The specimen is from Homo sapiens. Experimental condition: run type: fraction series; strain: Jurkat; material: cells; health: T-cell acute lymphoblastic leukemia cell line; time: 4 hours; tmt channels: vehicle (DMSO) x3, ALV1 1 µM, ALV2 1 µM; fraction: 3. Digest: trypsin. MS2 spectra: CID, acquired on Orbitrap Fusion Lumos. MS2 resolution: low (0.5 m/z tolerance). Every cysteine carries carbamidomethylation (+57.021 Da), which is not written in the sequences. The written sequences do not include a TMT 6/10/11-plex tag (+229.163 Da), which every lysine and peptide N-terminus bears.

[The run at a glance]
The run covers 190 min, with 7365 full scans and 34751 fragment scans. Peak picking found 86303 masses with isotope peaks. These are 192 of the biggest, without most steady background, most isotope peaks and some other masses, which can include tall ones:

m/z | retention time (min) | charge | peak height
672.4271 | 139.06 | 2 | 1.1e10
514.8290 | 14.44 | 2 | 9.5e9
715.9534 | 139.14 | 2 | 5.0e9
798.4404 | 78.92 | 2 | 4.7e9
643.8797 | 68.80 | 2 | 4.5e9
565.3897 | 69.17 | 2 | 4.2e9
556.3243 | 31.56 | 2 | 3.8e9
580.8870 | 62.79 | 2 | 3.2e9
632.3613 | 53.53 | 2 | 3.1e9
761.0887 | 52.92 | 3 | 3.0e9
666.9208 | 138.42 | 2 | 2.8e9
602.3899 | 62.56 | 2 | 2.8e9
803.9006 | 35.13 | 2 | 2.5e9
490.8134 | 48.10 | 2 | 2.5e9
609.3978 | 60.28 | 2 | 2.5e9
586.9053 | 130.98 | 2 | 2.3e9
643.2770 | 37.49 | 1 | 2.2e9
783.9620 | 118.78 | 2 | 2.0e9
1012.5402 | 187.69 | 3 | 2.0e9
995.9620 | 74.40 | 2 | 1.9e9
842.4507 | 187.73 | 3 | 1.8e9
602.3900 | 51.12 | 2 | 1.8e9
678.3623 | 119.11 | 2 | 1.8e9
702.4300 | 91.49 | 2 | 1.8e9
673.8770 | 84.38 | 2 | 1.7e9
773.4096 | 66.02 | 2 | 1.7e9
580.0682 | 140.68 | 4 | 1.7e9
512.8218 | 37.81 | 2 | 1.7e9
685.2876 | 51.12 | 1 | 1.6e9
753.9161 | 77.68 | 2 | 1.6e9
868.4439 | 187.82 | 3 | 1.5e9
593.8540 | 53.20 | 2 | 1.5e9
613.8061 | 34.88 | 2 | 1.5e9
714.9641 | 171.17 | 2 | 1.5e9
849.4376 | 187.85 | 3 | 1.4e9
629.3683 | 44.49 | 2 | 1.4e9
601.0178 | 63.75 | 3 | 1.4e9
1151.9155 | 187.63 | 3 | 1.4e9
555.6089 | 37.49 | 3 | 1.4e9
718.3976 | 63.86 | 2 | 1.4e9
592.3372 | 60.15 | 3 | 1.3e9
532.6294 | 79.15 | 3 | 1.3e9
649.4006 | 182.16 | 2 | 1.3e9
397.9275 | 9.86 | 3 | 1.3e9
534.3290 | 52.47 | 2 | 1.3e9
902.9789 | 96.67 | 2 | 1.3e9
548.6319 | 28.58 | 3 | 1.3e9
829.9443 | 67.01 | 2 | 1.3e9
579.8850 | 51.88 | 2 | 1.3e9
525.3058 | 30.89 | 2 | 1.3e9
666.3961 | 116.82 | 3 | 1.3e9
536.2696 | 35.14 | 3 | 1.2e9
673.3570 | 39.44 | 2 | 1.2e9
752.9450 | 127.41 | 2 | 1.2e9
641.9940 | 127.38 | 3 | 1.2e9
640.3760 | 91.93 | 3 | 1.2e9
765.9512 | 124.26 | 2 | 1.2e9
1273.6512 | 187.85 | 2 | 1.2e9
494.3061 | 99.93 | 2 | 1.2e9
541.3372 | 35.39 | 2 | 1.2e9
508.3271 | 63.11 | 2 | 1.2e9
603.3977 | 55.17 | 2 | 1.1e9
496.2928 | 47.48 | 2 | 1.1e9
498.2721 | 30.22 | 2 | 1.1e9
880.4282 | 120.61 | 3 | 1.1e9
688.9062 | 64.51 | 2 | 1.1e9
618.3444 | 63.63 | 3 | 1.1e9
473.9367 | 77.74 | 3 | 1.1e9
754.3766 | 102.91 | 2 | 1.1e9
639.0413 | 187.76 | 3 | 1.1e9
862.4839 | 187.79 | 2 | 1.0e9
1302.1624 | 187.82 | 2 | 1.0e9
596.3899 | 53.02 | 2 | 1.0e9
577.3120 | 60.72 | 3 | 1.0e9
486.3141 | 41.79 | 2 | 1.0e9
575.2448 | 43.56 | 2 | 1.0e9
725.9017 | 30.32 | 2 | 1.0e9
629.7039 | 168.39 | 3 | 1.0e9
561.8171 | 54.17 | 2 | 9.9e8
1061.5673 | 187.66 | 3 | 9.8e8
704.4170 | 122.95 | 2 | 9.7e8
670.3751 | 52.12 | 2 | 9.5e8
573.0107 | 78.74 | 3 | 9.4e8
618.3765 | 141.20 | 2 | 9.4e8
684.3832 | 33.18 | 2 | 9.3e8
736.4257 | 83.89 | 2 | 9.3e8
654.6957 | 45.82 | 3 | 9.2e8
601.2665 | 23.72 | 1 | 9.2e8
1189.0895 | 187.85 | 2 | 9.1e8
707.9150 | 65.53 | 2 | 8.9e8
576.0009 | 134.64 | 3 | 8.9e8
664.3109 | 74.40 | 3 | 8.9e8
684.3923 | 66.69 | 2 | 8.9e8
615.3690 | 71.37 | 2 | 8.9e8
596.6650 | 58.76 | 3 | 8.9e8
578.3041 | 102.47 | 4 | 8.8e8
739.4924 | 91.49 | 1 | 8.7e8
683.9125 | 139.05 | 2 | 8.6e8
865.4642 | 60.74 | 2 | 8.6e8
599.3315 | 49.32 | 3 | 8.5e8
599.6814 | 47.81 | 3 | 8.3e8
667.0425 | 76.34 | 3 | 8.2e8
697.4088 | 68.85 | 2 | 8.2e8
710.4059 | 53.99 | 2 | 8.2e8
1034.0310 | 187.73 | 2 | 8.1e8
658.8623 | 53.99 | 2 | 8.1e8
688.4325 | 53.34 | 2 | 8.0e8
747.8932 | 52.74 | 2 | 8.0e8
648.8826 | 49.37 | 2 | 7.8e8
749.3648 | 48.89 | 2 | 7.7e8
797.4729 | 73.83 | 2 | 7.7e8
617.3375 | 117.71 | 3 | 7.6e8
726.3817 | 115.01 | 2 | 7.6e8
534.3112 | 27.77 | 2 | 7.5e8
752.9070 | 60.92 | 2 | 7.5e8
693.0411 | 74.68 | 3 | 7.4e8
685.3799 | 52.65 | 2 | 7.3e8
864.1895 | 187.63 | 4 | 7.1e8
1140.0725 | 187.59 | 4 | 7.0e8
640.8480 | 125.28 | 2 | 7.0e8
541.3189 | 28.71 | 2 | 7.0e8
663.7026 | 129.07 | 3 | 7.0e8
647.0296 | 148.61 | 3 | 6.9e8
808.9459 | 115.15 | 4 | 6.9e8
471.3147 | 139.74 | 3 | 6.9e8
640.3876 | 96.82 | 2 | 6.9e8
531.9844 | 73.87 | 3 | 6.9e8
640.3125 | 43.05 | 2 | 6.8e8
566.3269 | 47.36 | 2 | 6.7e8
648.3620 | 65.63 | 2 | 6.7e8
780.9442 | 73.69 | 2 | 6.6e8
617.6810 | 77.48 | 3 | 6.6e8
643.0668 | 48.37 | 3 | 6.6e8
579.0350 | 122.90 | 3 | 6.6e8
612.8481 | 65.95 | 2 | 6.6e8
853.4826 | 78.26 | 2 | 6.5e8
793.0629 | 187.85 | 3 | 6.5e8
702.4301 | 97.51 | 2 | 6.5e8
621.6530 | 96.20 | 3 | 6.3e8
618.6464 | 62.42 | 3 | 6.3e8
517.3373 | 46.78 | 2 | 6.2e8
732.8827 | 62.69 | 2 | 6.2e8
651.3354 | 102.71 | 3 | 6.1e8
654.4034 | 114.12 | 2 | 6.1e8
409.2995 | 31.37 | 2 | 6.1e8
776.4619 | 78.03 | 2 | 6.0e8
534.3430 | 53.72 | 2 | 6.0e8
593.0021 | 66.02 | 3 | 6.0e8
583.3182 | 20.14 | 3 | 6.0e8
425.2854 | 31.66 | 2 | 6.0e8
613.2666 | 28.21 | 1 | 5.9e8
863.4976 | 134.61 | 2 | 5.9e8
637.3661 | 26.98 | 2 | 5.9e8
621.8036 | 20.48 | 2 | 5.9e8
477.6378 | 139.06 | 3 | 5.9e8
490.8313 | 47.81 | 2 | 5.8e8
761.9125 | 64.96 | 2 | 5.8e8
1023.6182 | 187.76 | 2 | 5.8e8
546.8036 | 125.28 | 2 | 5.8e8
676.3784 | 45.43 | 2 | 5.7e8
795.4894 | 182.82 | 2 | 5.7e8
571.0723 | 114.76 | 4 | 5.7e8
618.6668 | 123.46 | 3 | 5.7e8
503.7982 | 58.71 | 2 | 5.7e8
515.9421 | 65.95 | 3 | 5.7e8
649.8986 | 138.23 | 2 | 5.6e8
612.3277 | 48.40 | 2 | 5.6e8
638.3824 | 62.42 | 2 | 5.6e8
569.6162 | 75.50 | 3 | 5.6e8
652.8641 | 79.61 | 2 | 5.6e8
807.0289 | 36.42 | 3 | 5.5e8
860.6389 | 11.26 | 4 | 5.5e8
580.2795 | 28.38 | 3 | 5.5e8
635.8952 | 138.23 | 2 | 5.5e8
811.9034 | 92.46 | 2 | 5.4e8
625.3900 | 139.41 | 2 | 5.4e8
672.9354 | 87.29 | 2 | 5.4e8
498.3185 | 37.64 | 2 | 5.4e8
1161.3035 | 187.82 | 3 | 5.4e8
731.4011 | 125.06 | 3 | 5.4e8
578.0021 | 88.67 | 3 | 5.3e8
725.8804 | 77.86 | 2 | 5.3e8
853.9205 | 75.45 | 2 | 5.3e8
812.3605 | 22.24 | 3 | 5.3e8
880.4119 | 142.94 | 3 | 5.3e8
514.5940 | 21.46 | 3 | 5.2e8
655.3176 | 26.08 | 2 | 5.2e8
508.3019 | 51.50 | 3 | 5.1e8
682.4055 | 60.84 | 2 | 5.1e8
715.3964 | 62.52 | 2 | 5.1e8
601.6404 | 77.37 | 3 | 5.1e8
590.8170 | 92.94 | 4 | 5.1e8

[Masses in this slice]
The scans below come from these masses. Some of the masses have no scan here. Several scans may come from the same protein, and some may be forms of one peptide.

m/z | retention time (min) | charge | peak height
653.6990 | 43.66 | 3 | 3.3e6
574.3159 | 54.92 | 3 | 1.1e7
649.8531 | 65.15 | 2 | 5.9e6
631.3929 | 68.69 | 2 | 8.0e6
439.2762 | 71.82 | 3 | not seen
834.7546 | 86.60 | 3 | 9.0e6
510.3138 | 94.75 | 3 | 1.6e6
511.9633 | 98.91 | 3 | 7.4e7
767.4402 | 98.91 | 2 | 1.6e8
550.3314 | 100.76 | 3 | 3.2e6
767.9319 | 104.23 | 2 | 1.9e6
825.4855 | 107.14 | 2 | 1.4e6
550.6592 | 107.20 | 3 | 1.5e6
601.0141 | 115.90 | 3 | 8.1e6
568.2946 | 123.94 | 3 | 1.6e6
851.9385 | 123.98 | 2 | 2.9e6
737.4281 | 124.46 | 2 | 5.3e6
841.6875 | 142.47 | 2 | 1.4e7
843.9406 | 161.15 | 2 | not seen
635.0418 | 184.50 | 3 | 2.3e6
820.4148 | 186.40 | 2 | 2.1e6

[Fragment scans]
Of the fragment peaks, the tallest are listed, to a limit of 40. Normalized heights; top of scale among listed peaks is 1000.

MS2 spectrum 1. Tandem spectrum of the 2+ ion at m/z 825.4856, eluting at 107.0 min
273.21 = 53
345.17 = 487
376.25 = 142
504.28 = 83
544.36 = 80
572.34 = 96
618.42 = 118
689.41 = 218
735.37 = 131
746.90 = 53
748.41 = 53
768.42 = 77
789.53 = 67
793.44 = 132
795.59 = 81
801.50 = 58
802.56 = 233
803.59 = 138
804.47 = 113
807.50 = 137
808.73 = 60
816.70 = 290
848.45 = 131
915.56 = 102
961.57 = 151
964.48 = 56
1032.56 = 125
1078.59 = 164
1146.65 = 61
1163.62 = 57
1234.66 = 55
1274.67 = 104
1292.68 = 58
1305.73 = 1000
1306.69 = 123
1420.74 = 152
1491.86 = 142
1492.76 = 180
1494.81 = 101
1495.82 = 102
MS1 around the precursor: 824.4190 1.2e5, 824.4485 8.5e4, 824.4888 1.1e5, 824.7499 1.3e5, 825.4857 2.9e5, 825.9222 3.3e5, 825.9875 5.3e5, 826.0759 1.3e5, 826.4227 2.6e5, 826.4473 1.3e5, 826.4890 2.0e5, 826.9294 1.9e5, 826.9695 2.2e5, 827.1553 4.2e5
Leading candidate: N(+0.98)GGIYLLANQK
How sure: 0.98
Other candidates: none in contention
Fragment ions:
- 345.17: b_1+
- 376.25: y_1+
- 504.28: y_2+
- 544.36: a_4+
- 572.34: b_4+
- 618.42: y_3+
- 689.41: y_4+
- 735.37: b_5+
- 802.56: y_5+
- 803.59: y_5+ 13C
- 816.70: prec-H2O++
- 848.45: b_6+
- 915.56: y_6+
- 961.57: b_7+
- 1032.56: b_8+
- 1078.59: y_7+
- 1146.65: b_9+
- 1274.67: b_10+
- 1305.73: y_10+
- 1306.69: y_10+ 13C

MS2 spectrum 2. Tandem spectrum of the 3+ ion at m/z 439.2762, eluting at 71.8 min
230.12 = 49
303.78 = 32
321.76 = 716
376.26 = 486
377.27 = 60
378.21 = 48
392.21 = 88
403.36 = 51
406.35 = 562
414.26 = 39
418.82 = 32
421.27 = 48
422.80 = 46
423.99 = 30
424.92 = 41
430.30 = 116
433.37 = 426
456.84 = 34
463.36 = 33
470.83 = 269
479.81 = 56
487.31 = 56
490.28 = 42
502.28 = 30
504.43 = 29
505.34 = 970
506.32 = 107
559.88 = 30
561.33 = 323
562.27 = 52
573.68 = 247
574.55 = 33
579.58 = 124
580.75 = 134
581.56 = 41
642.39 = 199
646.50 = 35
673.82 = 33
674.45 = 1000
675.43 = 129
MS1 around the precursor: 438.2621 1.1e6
Leading candidate: LAFLHEK
How sure: 0.65
Other candidates: FLALHEK, 0.25
Different peptides fit this precursor.
Fragment ions, taking the likeliest candidate:
- 321.76: y_3++
- 376.26: y_1+
- 377.27: y_1+ 13C
- 406.35: b_5++
- 414.26: b_2+
- 433.37: prec-H2O+++
- 470.83: b_6++
- 505.34: y_2+
- 506.32: y_2+ 13C
- 561.33: b_3+
- 562.27: b_3+ 13C
- 642.39: y_3+
- 674.45: b_4+
- 675.43: b_4+ 13C

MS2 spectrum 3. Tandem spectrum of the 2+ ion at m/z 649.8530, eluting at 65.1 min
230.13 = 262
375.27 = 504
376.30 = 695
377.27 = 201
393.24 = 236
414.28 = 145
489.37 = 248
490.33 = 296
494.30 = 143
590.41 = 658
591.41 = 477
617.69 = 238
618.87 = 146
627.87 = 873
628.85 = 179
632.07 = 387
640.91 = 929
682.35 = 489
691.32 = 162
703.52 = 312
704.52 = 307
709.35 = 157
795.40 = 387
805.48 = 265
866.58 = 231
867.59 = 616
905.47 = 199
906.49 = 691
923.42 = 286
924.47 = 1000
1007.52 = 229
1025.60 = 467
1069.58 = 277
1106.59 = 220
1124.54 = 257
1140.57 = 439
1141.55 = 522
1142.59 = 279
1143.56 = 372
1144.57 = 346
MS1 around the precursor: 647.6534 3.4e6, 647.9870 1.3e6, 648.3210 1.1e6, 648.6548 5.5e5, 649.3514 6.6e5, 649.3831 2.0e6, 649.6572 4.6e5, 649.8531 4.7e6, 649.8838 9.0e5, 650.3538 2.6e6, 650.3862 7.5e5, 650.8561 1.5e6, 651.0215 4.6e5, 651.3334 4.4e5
Leading candidate: YTGMLETVR
How sure: 0.99
Other candidates: none in contention
Fragment ions:
- 375.27: y_3+
- 393.24: b_1+
- 494.30: b_2+
- 640.91: prec-H2O++
- 682.35: b_4+
- 795.40: b_5+
- 805.48: y_7+
- 906.49: y_8+
- 924.47: b_6+
- 1007.52: b_7-H2O+
- 1025.60: b_7+
- 1106.59: b_8-H2O+
- 1124.54: b_8+

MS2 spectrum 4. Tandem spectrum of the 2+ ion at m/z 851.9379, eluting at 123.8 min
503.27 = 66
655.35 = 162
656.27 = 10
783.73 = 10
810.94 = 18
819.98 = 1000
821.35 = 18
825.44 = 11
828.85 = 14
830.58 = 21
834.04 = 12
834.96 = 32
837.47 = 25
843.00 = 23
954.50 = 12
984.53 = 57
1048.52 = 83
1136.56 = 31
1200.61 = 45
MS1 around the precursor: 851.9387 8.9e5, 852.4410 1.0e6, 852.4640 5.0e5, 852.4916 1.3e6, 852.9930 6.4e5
Leading candidate: SADM(+15.99)VALDGFIYR
How sure: 0.90
Other candidates: none in contention
Fragment ions:
- 503.27: b_3+
- 655.35: y_5+
- 656.27: y_5+ 13C
- 843.00: prec-H2O++
- 1048.52: b_8+
- 1200.61: y_10+

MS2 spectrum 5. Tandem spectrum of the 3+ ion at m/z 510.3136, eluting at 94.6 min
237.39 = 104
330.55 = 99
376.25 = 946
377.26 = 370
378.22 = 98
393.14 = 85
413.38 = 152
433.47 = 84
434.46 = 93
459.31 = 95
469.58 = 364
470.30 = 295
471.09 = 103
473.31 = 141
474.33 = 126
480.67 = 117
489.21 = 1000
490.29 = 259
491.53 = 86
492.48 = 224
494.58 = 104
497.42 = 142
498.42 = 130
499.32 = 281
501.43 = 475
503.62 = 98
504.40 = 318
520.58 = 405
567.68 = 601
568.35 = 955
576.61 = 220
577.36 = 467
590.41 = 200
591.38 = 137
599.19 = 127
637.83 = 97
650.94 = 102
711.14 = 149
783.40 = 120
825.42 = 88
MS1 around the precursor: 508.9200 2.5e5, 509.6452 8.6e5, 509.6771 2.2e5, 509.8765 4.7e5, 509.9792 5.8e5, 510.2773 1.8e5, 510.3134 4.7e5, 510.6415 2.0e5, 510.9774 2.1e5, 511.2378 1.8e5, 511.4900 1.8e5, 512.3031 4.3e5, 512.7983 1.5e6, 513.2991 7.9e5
Leading candidate: no peptide assigned

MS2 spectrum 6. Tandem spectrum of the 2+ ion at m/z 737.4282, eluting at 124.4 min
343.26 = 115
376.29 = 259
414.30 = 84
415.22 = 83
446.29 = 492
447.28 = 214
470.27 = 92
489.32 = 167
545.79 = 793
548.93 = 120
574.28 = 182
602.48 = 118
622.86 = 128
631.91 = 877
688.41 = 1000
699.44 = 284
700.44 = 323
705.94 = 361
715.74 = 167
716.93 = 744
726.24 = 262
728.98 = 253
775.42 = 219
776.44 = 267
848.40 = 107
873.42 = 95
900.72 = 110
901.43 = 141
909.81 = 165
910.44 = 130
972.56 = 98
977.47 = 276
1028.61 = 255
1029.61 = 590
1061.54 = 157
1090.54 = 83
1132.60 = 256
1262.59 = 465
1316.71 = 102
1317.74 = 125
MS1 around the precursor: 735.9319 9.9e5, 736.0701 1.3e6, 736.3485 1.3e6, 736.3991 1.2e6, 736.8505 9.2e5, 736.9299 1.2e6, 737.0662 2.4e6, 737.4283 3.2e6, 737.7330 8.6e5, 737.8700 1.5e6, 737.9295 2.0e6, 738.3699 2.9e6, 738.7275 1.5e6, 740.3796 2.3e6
Leading candidate: LAGLDITDASLR
How sure: 0.90
Other candidates: none in contention
Fragment ions:
- 343.26: b_1+
- 414.30: b_2+
- 446.29: y_4+
- 699.44: b_5+
- 775.42: y_7+
- 873.42: y_8-NH3+
- 1028.61: b_8+

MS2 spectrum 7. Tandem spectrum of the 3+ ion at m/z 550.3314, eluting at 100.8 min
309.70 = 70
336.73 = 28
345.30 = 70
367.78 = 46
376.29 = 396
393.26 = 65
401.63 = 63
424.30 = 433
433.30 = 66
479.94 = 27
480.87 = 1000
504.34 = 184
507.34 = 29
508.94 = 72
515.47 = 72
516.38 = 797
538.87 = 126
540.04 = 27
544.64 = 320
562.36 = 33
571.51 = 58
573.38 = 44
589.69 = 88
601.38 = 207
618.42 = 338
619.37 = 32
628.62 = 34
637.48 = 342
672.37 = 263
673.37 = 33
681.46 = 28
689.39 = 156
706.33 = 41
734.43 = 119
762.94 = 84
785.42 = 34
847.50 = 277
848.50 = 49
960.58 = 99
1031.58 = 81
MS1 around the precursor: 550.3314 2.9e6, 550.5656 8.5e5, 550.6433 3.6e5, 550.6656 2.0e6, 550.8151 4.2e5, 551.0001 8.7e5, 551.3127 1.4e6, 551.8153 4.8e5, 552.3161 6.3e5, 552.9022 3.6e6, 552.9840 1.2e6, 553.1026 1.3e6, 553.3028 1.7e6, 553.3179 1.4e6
Relative to scan 1, this peptide measures about 0.98 Da lighter. Shared peaks include scan 1's y_1+, y_2+, y_3+ and y_4+.
Leading candidate: NGGIYLLANQK
How sure: 0.99
Other candidates: none in contention
Fragment ions:
- 309.70: y_3++
- 345.30: y_4++
- 367.78: b_5++
- 376.29: y_1+
- 424.30: b_6++
- 480.87: b_7++
- 504.34: y_2+
- 507.34: b_8-H2O++
- 516.38: b_8++
- 544.64: prec-H2O+++
- 573.38: b_9++
- 601.38: y_3-NH3+
- 618.42: y_3+
- 619.37: y_3+ 13C
- 637.48: b_10++
- 672.37: y_4-NH3+
- 673.37: y_4-NH3+ 13C
- 689.39: y_4+
- 734.43: b_5+
- 847.50: b_6+
- 848.50: b_6+ 13C
- 960.58: b_7+
- 1031.58: b_8+

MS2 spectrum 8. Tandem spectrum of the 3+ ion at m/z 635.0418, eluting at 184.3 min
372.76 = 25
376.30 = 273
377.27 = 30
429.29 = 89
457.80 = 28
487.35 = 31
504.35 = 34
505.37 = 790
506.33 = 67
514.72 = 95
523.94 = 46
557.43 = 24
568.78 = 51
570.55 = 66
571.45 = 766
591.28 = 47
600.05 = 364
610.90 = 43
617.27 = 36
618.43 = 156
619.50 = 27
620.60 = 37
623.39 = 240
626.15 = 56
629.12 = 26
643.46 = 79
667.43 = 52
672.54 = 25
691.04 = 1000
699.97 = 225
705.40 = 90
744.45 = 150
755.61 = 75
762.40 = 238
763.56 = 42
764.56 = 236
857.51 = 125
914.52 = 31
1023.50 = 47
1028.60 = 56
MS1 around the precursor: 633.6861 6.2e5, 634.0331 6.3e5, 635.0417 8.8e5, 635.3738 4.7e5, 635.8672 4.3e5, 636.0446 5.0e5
Leading candidate: CLQLLGNLGSLEK
How sure: 0.99
Other candidates: none in contention
Fragment ions:
- 376.30: y_1+
- 377.27: y_1+ 13C
- 429.29: y_6-H2O++ or b_5++
- 457.80: b_6++
- 487.35: y_2-H2O+
- 505.37: y_2+
- 506.33: y_2+ 13C
- 514.72: b_7++
- 523.94: y_8++
- 571.45: b_8++
- 600.05: b_9++
- 618.43: y_3+
- 619.50: y_3+ 13C
- 643.46: b_10++
- 691.04: b_11-H2O++
- 699.97: b_11++
- 705.40: y_4+
- 744.45: b_4+
- 762.40: y_5+
- 763.56: y_5+ 13C
- 764.56: b_12++
- 857.51: b_5+
- 914.52: b_6+
- 1028.60: b_7+

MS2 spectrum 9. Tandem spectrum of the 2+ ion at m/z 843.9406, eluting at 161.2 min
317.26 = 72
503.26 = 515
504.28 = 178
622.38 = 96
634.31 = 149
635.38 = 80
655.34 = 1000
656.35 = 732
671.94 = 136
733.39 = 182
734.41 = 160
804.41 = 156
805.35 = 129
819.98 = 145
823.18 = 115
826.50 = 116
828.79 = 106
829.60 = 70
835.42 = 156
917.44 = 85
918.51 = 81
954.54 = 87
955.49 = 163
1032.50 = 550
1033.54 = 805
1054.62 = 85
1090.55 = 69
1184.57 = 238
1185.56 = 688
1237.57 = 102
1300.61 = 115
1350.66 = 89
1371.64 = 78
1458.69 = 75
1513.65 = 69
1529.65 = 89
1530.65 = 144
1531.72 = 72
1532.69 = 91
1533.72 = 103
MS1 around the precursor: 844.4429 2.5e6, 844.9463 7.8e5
Relative to scan 4, this peptide measures about 15.99 Da lighter. The peaks in common include that scan's b_3+ and y_5+. Moved by the same mass: that scan's b_8+ to 1032.50, y_10+ to 1184.57.
Leading candidate: SADMVALDGFIYR
How sure: 0.99
Other candidates: none in contention
Fragment ions:
- 317.26: b_1+
- 503.26: b_3+
- 504.28: b_3+ 13C
- 634.31: b_4+
- 635.38: b_4+ 13C
- 655.34: y_5+
- 733.39: b_5+
- 804.41: b_6+
- 917.44: b_7+
- 954.54: y_8+
- 1032.50: b_8+
- 1184.57: y_10+

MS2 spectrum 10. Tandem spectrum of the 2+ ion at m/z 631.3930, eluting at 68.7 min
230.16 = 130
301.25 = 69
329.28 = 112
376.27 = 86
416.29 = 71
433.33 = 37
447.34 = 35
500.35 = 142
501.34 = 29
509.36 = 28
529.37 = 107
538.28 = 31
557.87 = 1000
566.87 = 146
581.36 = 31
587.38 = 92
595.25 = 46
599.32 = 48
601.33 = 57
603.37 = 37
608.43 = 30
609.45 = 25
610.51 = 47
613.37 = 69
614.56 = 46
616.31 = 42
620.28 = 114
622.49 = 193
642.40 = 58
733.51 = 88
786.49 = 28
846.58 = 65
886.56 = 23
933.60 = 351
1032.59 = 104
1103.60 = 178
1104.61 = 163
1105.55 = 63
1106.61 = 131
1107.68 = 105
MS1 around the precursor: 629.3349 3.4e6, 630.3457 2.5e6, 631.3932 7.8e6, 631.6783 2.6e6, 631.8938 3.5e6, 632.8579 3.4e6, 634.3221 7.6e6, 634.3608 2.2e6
Leading candidate: VSLIKDE
How sure: 0.90
Other candidates: none in contention
Fragment ions:
- 301.25: a_1+
- 329.28: b_1+
- 416.29: b_2+
- 500.35: b_5++
- 529.37: b_3+
- 557.87: b_6++
- 603.37: y_3-NH3+
- 620.28: y_3+
- 622.49: prec-H2O++
- 642.40: b_4+
- 733.51: y_4+
- 846.58: y_5+
- 933.60: y_6+

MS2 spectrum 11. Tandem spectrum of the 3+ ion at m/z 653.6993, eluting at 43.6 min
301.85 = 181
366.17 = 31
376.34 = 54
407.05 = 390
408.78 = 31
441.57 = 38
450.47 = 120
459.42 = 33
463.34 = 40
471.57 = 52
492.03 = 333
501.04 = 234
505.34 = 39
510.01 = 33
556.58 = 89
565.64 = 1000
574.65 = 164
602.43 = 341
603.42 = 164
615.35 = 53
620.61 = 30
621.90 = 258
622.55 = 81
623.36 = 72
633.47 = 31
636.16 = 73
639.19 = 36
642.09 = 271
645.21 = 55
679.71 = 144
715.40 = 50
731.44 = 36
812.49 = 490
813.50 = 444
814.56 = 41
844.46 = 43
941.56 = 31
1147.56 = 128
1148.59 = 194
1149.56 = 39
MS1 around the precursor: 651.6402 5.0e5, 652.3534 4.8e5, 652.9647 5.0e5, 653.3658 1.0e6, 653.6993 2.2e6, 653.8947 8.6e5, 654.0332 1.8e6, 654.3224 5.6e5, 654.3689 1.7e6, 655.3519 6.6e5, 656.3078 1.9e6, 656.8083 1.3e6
Leading candidate: AANASATTTEPLPEK
How sure: 0.90
Other candidates: none in contention
Fragment ions:
- 301.85: y_3++
- 376.34: y_1+
- 407.05: y_5++
- 408.78: b_7++
- 450.47: b_8-H2O++
- 459.42: b_8++
- 501.04: b_9-H2O++
- 505.34: y_2+
- 510.01: b_9++
- 565.64: b_10-H2O++
- 574.65: b_10++
- 602.43: y_3+
- 603.42: y_3+ 13C
- 622.55: b_11++ or y_9++
- 679.71: b_12++
- 812.49: y_5+
- 941.56: y_6+
- 1147.56: b_10+

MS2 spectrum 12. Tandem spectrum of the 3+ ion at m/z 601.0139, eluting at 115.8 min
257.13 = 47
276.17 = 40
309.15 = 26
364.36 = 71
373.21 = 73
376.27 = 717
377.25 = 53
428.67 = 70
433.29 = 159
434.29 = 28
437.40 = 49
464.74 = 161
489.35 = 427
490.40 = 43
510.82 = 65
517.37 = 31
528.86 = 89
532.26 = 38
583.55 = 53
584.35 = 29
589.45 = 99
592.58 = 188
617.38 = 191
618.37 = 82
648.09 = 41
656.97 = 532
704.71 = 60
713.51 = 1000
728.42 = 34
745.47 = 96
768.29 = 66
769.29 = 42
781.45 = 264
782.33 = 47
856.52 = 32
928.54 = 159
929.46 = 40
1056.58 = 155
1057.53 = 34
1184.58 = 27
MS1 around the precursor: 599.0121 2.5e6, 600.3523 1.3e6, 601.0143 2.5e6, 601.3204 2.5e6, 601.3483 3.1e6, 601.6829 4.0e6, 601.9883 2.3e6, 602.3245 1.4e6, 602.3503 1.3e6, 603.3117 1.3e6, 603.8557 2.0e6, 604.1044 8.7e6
Leading candidate: SSLTYFQQQLK
How sure: 0.99
Other candidates: none in contention
Fragment ions:
- 373.21: y_4++
- 376.27: y_1+
- 377.25: y_1+ 13C
- 437.40: y_5++
- 464.74: b_6++
- 489.35: y_2+
- 490.40: y_2+ 13C
- 510.82: y_6++
- 517.37: b_3+
- 528.86: b_7++
- 592.58: y_7++
- 617.38: y_3+
- 656.97: b_9++
- 713.51: b_10++
- 728.42: y_4-NH3+
- 745.47: y_4+
- 781.45: b_5+
- 782.33: b_5+ 13C
- 856.52: y_5-NH3+
- 928.54: b_6+
- 929.46: b_6+ 13C
- 1056.58: b_7+
- 1057.53: b_7+ 13C
- 1184.58: b_8+

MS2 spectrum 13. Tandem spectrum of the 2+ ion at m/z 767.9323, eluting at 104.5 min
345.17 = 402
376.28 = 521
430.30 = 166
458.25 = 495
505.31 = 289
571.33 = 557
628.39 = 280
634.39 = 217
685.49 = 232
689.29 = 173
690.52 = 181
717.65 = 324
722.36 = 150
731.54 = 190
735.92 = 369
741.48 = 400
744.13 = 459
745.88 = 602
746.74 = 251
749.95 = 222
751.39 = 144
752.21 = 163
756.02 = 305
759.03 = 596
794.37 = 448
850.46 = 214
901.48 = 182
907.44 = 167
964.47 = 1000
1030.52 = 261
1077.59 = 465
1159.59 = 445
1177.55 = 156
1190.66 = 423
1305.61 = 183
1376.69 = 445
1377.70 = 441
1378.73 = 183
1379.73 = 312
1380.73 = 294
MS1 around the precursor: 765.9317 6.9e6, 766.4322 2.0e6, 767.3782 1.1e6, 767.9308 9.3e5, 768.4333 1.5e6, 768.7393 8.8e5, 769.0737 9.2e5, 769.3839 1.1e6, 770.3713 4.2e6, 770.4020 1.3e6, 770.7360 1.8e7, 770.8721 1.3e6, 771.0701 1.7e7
Leading candidate: DLLGLCEQ(+0.98)K
How sure: 0.99
Other candidates: none in contention
Fragment ions:
- 345.17: b_1+
- 376.28: y_1+
- 430.30: a_2+
- 458.25: b_2+
- 505.31: y_2+
- 571.33: b_3+
- 628.39: b_4+
- 634.39: y_3+
- 741.48: b_5+
- 759.03: prec-H2O++
- 794.37: y_4+
- 901.48: b_6+
- 907.44: y_5+
- 964.47: y_6+
- 1030.52: b_7+
- 1077.59: y_7+
- 1159.59: b_8+
- 1190.66: y_8+

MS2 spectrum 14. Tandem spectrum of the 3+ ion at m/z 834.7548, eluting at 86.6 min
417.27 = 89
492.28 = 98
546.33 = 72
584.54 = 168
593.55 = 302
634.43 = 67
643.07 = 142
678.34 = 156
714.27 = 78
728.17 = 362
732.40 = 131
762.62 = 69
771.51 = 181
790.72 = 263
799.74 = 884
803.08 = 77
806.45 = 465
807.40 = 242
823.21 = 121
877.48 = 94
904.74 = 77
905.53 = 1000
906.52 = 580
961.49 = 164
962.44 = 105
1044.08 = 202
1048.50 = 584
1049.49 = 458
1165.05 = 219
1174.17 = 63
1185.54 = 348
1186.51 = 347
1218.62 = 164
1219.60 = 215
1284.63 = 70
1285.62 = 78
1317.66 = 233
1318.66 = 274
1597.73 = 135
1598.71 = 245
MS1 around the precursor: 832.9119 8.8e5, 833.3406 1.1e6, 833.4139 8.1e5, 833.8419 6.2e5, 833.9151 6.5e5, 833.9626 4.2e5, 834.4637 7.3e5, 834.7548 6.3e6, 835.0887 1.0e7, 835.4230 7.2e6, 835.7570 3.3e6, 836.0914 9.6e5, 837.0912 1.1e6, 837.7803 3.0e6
Leading candidate: YVGEQVPSEVHSQTWELER
How sure: 0.99
Other candidates: none in contention
Fragment ions:
- 417.27: y_3+
- 492.28: b_2+
- 546.33: y_4+
- 593.55: y_9++
- 643.07: y_10++
- 678.34: b_4+
- 714.27: y_5-H2O+
- 728.17: b_11++
- 732.40: y_5+
- 762.62: b_12-H2O++
- 771.51: b_12++
- 799.74: y_13++
- 806.45: b_5+
- 807.40: b_5+ 13C
- 905.53: b_6+
- 906.52: b_6+ 13C
- 961.49: y_7+
- 962.44: y_7+ 13C
- 1048.50: y_8+
- 1049.49: y_8+ 13C
- 1165.05: b_18++
- 1185.54: y_9+
- 1218.62: b_9+
- 1284.63: y_10+
- 1317.66: b_10+
- 1597.73: y_13+

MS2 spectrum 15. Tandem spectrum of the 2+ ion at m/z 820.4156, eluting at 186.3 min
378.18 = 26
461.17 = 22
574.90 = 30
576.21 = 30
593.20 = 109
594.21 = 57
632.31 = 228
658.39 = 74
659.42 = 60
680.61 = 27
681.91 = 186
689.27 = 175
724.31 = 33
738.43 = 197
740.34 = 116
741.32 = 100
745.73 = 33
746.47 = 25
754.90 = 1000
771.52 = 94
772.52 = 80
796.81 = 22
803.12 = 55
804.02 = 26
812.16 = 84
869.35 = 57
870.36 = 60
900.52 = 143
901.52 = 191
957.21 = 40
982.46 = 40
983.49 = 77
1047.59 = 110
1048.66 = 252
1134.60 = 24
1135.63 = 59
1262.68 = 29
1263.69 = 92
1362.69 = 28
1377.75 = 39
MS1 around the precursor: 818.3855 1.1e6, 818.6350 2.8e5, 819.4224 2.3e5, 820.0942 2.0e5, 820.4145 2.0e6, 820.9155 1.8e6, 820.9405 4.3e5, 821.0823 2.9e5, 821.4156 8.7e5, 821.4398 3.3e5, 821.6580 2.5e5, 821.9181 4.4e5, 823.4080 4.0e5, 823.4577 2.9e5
Leading candidate: VDTILEFSQNMN
How sure: 0.99
Other candidates: none in contention
Fragment ions:
- 378.18: y_3+
- 576.21: y_5-NH3+
- 593.20: y_5+
- 658.39: b_4+
- 740.34: y_6+
- 771.52: b_5+
- 812.16: prec-NH3++
- 869.35: y_7+
- 900.52: b_6+
- 982.46: y_8+
- 1047.59: b_7+
- 1134.60: b_8+
- 1262.68: b_9+

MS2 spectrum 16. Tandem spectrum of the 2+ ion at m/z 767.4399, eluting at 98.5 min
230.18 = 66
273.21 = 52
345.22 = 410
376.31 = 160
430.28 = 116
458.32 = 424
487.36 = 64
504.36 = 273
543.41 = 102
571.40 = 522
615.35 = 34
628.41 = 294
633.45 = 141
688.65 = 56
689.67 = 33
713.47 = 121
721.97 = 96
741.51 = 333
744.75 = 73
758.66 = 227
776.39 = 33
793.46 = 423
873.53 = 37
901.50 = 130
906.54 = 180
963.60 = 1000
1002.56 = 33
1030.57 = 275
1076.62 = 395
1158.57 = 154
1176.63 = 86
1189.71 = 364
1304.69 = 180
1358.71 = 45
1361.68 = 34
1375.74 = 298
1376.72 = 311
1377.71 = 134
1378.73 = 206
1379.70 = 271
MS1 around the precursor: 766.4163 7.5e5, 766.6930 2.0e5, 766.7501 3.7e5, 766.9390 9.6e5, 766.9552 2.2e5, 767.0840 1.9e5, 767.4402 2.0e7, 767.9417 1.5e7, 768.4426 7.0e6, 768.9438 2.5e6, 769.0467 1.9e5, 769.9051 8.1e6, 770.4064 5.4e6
Compared with scan 13, this peptide measures about 0.98 Da lighter. Shared peaks include scan 13's b_1+, b_2+, b_3+, b_4+, b_5+, b_6+, b_7+ and y_1+.
Leading candidate: DLLGLCEQK
How sure: 0.99
Other candidates: none in contention
Fragment ions:
- 345.22: b_1+
- 376.31: y_1+
- 430.28: a_2+
- 458.32: b_2+
- 487.36: y_2-NH3+
- 504.36: y_2+
- 543.41: a_3+
- 571.40: b_3+
- 615.35: y_3-H2O+
- 628.41: b_4+
- 633.45: y_3+
- 713.47: a_5+
- 741.51: b_5+
- 758.66: prec-H2O++
- 776.39: y_4-NH3+
- 793.46: y_4+
- 873.53: a_6+
- 901.50: b_6+
- 906.54: y_5+
- 963.60: y_6+
- 1002.56: a_7+
- 1030.57: b_7+
- 1076.62: y_7+
- 1158.57: b_8+
- 1189.71: y_8+

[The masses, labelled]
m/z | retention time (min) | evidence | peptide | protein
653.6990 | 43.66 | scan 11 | AANASATTTEPLPEK | TPD52
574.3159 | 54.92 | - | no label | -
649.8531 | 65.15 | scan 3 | YTGMLETVR | MYO9B (or a close relative)
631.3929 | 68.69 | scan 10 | VSLIKDE | -
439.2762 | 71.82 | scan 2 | LAFLHEK (uncertain) | -
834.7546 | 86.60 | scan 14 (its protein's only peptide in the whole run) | YVGEQVPSEVHSQTWELER | CCHCR1 (rests on one peptide)
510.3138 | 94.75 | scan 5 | no label | -
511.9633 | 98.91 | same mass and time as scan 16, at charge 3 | DLLGLCEQK | XPO1
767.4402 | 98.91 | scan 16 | DLLGLCEQK | XPO1
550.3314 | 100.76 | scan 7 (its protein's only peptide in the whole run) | NGGIYLLANQK | NADSYN1 (rests on one peptide)
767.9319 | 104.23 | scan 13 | DLLGLCEQ(+0.98)K | XPO1
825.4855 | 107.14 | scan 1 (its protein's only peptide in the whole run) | N(+0.98)GGIYLLANQK | NADSYN1 (rests on one peptide)
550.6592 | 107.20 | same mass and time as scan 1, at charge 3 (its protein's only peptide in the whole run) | N(+0.98)GGIYLLANQK | NADSYN1 (rests on one peptide)
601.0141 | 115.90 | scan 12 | SSLTYFQQQLK | KDM2B
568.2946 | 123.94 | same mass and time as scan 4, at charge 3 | SADM(+15.99)VALDGFIYR | KBTBD11
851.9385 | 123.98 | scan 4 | SADM(+15.99)VALDGFIYR | KBTBD11
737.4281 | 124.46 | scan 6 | LAGLDITDASLR | KDM2B
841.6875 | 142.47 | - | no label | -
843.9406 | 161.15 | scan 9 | SADMVALDGFIYR | KBTBD11
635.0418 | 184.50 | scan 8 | CLQLLGNLGSLEK | INTS4
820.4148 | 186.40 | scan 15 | VDTILEFSQNMN | XPO1

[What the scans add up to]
- Scans 6 and 12: 2 peptides of Lysine-specific demethylase 2B (KDM2B, Q8NHM5). These scans cover residues 847-857 and 1220-1231 of its 1336 residues.
- Scans 13, 15 and 16: 2 peptides of Exportin-1 (XPO1, O14980). These scans cover residues 63-74 and 523-531 of its 1071 residues.